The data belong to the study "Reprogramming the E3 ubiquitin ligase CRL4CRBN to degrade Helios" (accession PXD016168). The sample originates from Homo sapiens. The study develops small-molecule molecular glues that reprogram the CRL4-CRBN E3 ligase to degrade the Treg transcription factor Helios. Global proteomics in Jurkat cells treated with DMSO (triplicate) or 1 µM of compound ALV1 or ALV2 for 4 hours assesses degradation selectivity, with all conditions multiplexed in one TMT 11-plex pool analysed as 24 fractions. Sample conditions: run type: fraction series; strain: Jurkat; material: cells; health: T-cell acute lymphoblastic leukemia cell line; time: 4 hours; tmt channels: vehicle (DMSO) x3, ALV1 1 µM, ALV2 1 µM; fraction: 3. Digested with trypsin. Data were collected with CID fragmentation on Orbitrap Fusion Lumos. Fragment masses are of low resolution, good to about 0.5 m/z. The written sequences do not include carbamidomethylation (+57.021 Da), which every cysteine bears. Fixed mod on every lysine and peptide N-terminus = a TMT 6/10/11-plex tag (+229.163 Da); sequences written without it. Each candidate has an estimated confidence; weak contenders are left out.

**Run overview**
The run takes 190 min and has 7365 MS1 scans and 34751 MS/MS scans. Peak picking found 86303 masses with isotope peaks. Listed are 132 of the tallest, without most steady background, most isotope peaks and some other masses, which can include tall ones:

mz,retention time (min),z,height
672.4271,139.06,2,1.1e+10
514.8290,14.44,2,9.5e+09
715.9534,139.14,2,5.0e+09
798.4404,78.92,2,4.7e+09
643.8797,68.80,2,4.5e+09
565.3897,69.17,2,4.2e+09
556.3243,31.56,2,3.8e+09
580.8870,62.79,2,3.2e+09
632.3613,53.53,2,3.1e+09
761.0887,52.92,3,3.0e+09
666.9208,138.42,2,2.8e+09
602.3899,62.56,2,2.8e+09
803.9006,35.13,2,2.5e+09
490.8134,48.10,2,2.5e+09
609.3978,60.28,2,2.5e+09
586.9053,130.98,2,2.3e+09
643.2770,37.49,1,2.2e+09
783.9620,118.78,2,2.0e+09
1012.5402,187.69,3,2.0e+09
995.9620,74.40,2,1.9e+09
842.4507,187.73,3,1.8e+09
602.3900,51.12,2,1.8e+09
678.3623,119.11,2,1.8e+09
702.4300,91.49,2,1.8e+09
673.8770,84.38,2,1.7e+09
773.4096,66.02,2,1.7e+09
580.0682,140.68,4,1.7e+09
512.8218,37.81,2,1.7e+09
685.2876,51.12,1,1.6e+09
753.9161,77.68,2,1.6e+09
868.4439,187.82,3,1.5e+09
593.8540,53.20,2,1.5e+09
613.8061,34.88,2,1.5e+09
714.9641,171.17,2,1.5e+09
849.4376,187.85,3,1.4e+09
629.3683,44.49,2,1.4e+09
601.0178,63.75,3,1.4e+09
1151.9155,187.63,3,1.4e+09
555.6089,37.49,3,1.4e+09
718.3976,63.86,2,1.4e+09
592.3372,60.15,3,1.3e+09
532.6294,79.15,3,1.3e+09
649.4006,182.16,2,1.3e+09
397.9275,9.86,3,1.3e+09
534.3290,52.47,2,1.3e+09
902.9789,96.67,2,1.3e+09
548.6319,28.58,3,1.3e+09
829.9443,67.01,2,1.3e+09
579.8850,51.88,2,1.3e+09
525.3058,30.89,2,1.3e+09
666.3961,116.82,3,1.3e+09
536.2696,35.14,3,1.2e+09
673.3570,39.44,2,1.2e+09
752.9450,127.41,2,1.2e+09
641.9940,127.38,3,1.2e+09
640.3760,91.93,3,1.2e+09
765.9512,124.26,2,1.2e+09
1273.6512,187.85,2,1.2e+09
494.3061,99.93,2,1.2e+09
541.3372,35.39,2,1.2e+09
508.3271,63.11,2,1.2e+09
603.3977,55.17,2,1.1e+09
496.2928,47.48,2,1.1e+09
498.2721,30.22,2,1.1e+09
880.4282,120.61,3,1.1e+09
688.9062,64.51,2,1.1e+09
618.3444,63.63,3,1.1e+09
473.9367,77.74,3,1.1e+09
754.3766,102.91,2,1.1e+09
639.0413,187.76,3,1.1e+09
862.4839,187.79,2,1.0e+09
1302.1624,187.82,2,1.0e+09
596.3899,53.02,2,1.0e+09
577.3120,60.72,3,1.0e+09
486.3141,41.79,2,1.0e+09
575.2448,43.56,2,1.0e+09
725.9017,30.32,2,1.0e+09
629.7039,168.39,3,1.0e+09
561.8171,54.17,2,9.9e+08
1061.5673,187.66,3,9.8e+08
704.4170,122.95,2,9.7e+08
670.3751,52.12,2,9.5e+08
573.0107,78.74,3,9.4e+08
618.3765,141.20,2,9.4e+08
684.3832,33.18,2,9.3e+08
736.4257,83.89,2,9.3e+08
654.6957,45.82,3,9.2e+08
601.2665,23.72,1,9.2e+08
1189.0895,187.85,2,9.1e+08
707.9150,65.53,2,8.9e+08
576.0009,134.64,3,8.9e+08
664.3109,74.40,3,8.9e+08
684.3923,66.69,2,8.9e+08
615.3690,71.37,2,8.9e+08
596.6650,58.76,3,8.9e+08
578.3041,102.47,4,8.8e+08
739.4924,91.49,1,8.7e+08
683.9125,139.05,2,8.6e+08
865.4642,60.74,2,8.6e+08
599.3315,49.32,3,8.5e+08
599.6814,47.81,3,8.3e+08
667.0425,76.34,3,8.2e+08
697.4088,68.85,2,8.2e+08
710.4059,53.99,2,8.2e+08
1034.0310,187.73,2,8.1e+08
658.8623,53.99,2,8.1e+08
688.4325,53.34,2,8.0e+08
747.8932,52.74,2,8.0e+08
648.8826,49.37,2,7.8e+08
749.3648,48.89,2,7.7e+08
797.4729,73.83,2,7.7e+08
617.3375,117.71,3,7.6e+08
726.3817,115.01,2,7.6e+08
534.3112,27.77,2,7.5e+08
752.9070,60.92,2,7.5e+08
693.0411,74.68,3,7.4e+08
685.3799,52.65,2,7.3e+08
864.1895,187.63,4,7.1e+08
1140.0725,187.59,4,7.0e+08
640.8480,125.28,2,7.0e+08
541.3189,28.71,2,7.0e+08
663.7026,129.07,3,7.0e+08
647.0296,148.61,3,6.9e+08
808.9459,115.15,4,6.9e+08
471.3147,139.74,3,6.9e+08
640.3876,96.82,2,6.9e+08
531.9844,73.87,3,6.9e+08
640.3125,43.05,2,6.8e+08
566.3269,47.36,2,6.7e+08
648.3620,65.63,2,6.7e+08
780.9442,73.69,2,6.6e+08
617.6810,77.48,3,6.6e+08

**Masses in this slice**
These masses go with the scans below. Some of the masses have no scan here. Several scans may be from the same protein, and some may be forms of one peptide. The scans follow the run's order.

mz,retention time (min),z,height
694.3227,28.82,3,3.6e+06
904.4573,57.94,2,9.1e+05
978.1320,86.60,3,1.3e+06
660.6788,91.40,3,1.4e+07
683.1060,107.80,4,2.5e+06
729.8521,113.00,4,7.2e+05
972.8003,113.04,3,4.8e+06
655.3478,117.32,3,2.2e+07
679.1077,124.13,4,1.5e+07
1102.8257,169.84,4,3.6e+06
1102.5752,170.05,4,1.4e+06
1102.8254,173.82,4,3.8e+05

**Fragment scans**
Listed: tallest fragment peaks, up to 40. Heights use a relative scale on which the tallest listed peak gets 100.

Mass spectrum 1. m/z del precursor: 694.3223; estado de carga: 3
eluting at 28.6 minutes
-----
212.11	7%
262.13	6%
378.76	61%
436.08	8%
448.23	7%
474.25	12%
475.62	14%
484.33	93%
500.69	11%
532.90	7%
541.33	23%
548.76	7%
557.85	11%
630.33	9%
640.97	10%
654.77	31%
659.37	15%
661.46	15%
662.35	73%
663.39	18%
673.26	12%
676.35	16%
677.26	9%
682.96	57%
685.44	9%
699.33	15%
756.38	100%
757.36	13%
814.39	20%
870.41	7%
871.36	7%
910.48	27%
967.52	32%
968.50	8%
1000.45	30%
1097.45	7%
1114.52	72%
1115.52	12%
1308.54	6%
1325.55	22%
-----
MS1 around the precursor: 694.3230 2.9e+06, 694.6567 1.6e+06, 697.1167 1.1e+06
Peaks accounted for: {"y(2)": 262.13, "y(3)": 448.23, "y(5)": 659.37, "y(6)": 756.38, "y(6)++": 378.76, "y(7)": 870.41, "y(8)": 967.52, "y(8)++": 484.33, "y(9)++": 541.33, "b(2)": 474.25, "b(4)": 699.33, "b(5)": 814.39, "b(7)": 1000.45, "b(7)++": 500.69, "b(8)": 1114.52, "b(8)++": 557.85, "b(10)": 1325.55, "b(14)++": 910.48, "y(12)-H2O++": 682.96, "b(8)-NH3": 1097.45, "b(8)-H2O++": 548.76, "b(10)-NH3": 1308.54, "b(10)-H2O++": 654.77, "y(6) M+1": 757.36, "y(8) M+1": 968.50, "b(8) M+1": 1115.52}
Putative peptide: DEPQDGENPNPPNWSR, 0.99

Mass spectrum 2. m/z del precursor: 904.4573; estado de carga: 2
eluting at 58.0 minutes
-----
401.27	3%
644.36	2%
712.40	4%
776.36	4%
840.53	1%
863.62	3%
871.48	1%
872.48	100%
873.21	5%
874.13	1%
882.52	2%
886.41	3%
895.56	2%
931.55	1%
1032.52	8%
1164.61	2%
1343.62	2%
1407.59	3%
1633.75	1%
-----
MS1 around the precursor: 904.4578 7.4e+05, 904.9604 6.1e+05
Peaks accounted for: {"y(9)": 1032.52, "b(5)": 776.36, "b(9)": 1164.61, "b(13)": 1633.75, "precursor-H2O++": 895.56}
Putative peptide: GNLM[+15.9949]DTSAEQDLIR, 0.90

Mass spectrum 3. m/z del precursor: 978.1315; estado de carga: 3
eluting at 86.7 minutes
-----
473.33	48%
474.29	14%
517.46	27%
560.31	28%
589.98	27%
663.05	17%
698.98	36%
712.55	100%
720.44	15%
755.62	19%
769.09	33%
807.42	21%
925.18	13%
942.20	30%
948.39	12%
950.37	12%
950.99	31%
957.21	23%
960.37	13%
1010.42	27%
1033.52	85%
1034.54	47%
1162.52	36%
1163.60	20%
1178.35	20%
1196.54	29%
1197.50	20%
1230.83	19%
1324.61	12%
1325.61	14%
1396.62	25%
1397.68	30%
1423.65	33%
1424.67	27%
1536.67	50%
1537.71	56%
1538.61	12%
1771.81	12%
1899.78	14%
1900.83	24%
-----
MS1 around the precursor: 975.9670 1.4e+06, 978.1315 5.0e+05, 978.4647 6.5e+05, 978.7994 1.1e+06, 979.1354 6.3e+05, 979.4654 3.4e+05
Peaks accounted for: {"y(2)": 473.33, "y(3)": 560.31, "y(4)": 720.44, "y(5)": 807.42, "y(7)": 1033.52, "y(7)++": 517.46, "y(8)": 1162.52, "y(10)": 1396.62, "y(10)++": 698.98, "y(11)++": 755.62, "b(7)": 1010.42, "b(9)": 1196.54, "b(10)": 1324.61, "b(10)++": 663.05, "b(11)": 1423.65, "b(11)++": 712.55, "b(12)": 1536.67, "b(12)++": 769.09, "b(15)": 1899.78, "b(15)++": 950.37, "b(20)++": 1230.83, "y(2) M+1": 474.29, "y(7) M+1": 1034.54, "y(8) M+1": 1163.60, "b(9) M+1": 1197.50, "b(11) M+1": 1424.67, "b(12) M+1": 1537.71}
Putative peptide: AAEECGYSVQVISM[+15.9949]EPESCSPK, 0.99

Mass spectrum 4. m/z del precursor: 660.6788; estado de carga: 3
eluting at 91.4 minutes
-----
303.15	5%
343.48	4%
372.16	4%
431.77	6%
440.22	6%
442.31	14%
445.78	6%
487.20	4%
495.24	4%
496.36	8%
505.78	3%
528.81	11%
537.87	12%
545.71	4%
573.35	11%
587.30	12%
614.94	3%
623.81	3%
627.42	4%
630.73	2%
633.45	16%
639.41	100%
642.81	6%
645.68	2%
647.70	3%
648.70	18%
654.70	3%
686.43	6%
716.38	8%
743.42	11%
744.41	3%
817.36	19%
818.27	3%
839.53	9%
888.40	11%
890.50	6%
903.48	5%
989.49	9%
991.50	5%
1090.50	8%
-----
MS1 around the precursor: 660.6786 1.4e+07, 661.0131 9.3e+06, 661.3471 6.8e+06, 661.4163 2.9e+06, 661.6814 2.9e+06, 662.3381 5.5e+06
Peaks accounted for: {"y(2)": 303.15, "y(3)": 440.22, "y(4)": 587.30, "y(5)": 716.38, "y(6)": 817.36, "y(7)": 888.40, "y(8)": 989.49, "y(8)++": 495.24, "y(9)": 1090.50, "y(9)++": 545.71, "b(2)": 442.31, "b(4)": 686.43, "b(5)": 743.42, "b(6)": 890.50, "b(7)": 991.50, "b(7)++": 496.36, "b(13)++": 839.53, "b(14)++": 903.48, "b(8)-H2O++": 537.87, "b(9)-H2O++": 573.35, "b(10)-H2O++": 623.81, "b(5) M+1": 744.41, "y(6) M+1": 818.27}
Putative peptide: LVPM[+15.9949]GFTTATEFHQR, 0.99

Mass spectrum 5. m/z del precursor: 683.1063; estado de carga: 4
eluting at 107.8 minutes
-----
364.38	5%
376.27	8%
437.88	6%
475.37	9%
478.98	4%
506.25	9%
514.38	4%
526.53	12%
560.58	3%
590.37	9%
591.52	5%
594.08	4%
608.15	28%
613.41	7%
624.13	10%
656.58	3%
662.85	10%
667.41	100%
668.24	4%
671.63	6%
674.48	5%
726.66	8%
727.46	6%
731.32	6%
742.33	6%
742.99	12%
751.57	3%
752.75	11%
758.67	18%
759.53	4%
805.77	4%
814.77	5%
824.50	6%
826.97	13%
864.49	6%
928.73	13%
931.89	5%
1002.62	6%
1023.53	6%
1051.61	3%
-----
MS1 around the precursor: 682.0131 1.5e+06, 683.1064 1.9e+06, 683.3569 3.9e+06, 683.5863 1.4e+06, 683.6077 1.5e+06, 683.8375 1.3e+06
Peaks accounted for: {"y(1)": 376.27, "y(2)": 475.37, "y(3)": 590.37, "y(4)++": 364.38, "y(5)++": 437.88, "y(9)++": 624.13, "y(12)++": 758.67, "y(12)+++": 506.25, "b(6)": 1051.61, "b(6)++": 526.53, "b(7)++": 608.15, "b(8)++": 656.58, "b(10)++": 742.33, "b(14)++": 928.73, "b(17)+++": 752.75}
Putative peptide: RYELLFYPGDGSVEM[+15.9949]HDVK, 0.99

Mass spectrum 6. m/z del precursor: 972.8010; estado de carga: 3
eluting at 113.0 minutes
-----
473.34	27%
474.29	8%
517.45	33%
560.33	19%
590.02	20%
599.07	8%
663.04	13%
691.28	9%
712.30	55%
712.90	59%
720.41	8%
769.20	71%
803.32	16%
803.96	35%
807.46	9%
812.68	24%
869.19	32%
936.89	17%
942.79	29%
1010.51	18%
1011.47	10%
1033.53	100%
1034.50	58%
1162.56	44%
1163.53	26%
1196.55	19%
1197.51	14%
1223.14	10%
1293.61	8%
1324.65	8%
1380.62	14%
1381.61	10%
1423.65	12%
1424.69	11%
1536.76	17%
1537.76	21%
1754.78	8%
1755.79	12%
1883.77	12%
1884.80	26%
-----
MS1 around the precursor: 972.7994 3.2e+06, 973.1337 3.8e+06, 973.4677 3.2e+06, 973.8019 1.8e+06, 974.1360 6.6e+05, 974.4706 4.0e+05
Relative to scan 3, this peptide measures about 15.99 Da lighter. Recurring here: that scan's b(12)++, y(2), y(3), y(4), y(5), y(7), y(7)++ and y(8). Moved by the same mass, divided by the ion's charge: scan 3's b(15) to 1883.77, b(15)++ to 942.79, y(10) to 1380.62, y(10)++ to 691.28.
Peaks accounted for: {"y(2)": 473.34, "y(3)": 560.33, "y(4)": 720.41, "y(5)": 807.46, "y(7)": 1033.53, "y(7)++": 517.45, "y(8)": 1162.56, "y(9)": 1293.61, "y(10)": 1380.62, "y(10)++": 691.28, "b(7)": 1010.51, "b(9)": 1196.55, "b(9)++": 599.07, "b(10)": 1324.65, "b(10)++": 663.04, "b(11)": 1423.65, "b(11)++": 712.30, "b(12)": 1536.76, "b(12)++": 769.20, "b(13)++": 812.68, "b(14)": 1754.78, "b(15)": 1883.77, "b(15)++": 942.79, "b(13)-H2O++": 803.32, "b(14)-H2O++": 869.19, "y(2) M+1": 474.29, "b(7) M+1": 1011.47, "y(7) M+1": 1034.50, "y(8) M+1": 1163.53, "b(9) M+1": 1197.51, "y(10) M+1": 1381.61, "b(11) M+1": 1424.69}
Putative peptide: AAEECGYSVQVISMEPESCSPK, 0.99

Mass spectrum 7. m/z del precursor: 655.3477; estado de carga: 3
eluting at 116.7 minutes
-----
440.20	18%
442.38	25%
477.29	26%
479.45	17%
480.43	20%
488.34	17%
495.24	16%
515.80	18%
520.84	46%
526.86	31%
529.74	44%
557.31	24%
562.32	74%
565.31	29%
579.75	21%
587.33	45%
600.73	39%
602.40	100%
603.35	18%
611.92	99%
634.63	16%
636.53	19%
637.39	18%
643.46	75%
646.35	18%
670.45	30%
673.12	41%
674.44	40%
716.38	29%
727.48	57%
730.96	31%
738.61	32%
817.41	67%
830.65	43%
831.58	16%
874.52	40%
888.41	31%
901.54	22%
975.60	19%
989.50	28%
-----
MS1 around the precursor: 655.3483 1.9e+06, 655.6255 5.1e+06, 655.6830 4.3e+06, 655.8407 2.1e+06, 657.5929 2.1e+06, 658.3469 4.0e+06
Relative to scan 4, the neutral mass is about 15.99 Da lighter. Shared peaks include that scan's b(2), y(3), y(4), y(5), y(6), y(7), y(8) and y(8)++. Shifted by that mass, divided by the ion's charge: that scan's b(4) to 670.45, b(5) to 727.48, b(6) to 874.52, b(7) to 975.60, b(7)++ to 488.34.
Peaks accounted for: {"y(3)": 440.20, "y(4)": 587.33, "y(5)": 716.38, "y(6)": 817.41, "y(7)": 888.41, "y(8)": 989.50, "y(8)++": 495.24, "b(2)": 442.38, "b(4)": 670.45, "b(5)": 727.48, "b(6)": 874.52, "b(7)": 975.60, "b(7)++": 488.34, "b(7)-H2O++": 479.45, "b(9)-H2O++": 565.31}
Putative peptide: LVPMGFTTATEFHQR, 0.99

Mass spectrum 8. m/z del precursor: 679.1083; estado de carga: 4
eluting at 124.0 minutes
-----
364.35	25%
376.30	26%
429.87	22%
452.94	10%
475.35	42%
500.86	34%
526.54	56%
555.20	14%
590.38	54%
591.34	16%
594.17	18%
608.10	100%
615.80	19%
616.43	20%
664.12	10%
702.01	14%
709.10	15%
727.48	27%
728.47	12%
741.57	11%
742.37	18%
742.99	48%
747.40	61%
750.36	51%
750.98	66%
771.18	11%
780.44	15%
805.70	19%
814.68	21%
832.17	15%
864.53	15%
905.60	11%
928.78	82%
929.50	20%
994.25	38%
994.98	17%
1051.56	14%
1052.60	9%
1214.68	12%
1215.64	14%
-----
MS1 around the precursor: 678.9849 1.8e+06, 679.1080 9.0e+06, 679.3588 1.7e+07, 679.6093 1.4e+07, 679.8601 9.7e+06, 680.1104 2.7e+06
Compared with scan 5, this peptide measures about 15.99 Da lighter. Shared peaks include that scan's b(6)++, b(7)++, b(10)++, b(14)++, y(1), y(2), y(3) and y(4)++. Shifted by that mass, divided by the ion's charge: scan 5's b(17)+++ to 747.40, y(5)++ to 429.87, y(9)++ to 615.80, y(12)++ to 750.36, y(12)+++ to 500.86.
Peaks accounted for: {"y(1)": 376.30, "y(2)": 475.35, "y(3)": 590.38, "y(4)": 727.48, "y(4)++": 364.35, "y(5)++": 429.87, "y(9)++": 615.80, "y(11)++": 702.01, "y(12)++": 750.36, "y(12)+++": 500.86, "y(13)++": 832.17, "y(13)+++": 555.20, "y(14)++": 905.60, "b(5)++": 452.94, "b(6)": 1051.56, "b(6)++": 526.54, "b(7)": 1214.68, "b(7)++": 608.10, "b(10)++": 742.37, "b(11)++": 771.18, "b(12)++": 814.68, "b(14)++": 928.78, "b(15)++": 994.25, "b(17)+++": 747.40, "b(18)+++": 780.44, "b(12)-H2O++": 805.70, "y(3) M+1": 591.34, "y(4) M+1": 728.47, "b(6) M+1": 1052.60}
Putative peptide: RYELLFYPGDGSVEMHDVK, 0.99

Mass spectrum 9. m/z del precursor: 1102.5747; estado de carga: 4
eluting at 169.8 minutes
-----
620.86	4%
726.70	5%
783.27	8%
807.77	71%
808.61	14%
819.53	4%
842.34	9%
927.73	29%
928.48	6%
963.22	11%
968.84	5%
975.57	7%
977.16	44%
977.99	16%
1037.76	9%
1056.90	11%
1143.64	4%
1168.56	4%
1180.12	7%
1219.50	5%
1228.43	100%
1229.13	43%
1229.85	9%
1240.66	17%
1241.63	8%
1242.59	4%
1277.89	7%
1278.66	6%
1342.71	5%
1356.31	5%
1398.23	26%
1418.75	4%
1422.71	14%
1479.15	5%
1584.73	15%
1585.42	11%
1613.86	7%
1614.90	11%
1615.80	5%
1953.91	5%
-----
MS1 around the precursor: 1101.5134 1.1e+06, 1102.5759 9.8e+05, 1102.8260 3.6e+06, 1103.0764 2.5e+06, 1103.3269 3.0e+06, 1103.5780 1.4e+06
Peaks accounted for: {"y(9)": 1143.64, "y(13)": 1613.86, "y(13)++": 807.77, "y(21)++": 1228.43, "y(22)++": 1277.89, "y(24)++": 1422.71, "y(25)++": 1479.15, "y(27)++": 1584.73, "y(27)+++": 1056.90, "b(7)": 975.57, "b(9)": 1240.66, "b(9)++": 620.86, "b(11)++": 726.70, "b(12)++": 783.27, "b(14)++": 927.73, "b(15)++": 977.16, "b(19)++": 1168.56, "b(9) M+1": 1241.63}
Putative peptide: LLTTSTEQHPNLCEVPGVEEQSDPLFIGGPRPTMAK, 0.90

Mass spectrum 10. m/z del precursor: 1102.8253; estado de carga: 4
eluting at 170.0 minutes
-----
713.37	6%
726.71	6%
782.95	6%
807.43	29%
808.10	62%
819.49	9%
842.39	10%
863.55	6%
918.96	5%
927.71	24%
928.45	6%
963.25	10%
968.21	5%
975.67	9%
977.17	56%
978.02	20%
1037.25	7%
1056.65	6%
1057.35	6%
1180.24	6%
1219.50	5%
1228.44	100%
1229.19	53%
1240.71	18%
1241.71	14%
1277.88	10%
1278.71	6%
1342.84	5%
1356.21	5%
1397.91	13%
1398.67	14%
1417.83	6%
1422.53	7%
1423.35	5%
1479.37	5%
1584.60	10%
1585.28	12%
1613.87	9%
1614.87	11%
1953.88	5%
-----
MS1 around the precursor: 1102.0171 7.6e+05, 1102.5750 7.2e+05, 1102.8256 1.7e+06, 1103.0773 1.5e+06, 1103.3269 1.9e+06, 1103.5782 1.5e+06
Peaks accounted for: {"y(13)": 1613.87, "y(13)++": 807.43, "y(17)++": 1037.25, "y(21)++": 1228.44, "y(21)+++": 819.49, "y(22)++": 1277.88, "y(24)++": 1422.53, "y(27)++": 1584.60, "y(27)+++": 1056.65, "b(7)": 975.67, "b(9)": 1240.71, "b(11)++": 726.71, "b(12)++": 782.95, "b(14)++": 927.71, "b(15)++": 977.17, "b(23)++": 1397.91, "b(9) M+1": 1241.71, "y(13) M+1": 1614.87}
Putative peptide: LLTTSTEQHPNLCEVPGVEEQSDPLFIGGPRPTMAK at M+1, 0.60

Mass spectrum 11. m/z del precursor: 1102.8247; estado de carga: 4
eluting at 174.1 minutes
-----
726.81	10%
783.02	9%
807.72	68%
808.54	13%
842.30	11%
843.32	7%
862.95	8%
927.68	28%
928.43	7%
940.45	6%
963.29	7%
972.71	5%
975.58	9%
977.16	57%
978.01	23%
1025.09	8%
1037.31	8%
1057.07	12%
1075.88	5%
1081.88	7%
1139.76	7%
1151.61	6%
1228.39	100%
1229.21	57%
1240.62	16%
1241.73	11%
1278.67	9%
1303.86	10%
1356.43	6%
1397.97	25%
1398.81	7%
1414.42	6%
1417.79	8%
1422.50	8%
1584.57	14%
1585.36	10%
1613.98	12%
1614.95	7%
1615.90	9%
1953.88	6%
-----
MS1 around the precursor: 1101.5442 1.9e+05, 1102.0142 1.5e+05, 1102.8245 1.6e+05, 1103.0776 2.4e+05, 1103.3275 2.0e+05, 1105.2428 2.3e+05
Peaks accounted for: {"y(13)": 1613.98, "y(13)++": 807.72, "y(16)++": 972.71, "y(17)++": 1037.31, "y(19)++": 1151.61, "y(21)++": 1228.39, "y(24)++": 1422.50, "y(27)++": 1584.57, "b(7)": 975.58, "b(9)": 1240.62, "b(11)++": 726.81, "b(12)++": 783.02, "b(13)++": 862.95, "b(14)++": 927.68, "b(15)++": 977.16, "b(23)++": 1397.97, "y(33)-H2O+++ or y(33)-NH3+++": 1278.67, "b(9) M+1": 1241.73, "y(13) M+1": 1614.95}
Putative peptide: LLTTSTEQHPNLCEVPGVEEQSDPLFIGGPRPTMAK at M+1, 0.85

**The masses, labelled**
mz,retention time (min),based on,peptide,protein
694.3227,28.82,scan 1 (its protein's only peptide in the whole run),DEPQDGENPNPPNWSR,NOA1 (rests on one peptide)
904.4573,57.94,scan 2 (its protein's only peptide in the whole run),GNLM[+15.9949]DTSAEQDLIR,BBS2 (rests on one peptide)
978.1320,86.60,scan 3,AAEECGYSVQVISM[+15.9949]EPESCSPK,GSTCD
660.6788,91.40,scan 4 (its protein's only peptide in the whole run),LVPM[+15.9949]GFTTATEFHQR,RAD51 (rests on one peptide)
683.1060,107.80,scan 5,RYELLFYPGDGSVEM[+15.9949]HDVK,NME7
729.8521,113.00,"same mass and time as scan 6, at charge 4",AAEECGYSVQVISMEPESCSPK,GSTCD
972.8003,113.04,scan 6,AAEECGYSVQVISMEPESCSPK,GSTCD
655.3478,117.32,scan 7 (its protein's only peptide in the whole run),LVPMGFTTATEFHQR,RAD51 (rests on one peptide)
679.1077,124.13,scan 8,RYELLFYPGDGSVEMHDVK,NME7
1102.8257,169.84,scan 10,LLTTSTEQHPNLCEVPGVEEQSDPLFIGGPRPTMAK at M+1 (uncertain),"GSTCD, if the peptide is right"
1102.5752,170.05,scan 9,LLTTSTEQHPNLCEVPGVEEQSDPLFIGGPRPTMAK,GSTCD
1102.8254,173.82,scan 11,LLTTSTEQHPNLCEVPGVEEQSDPLFIGGPRPTMAK at M+1,GSTCD

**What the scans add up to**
- Scans 3, 6, 9 and 11: 2 peptides of Glutathione S-transferase C-terminal domain-containing protein (GSTCD, Q8NEC7). These scans cover residues 345-380 and 603-624 of its 633 residues. Scan 10 may belong here too.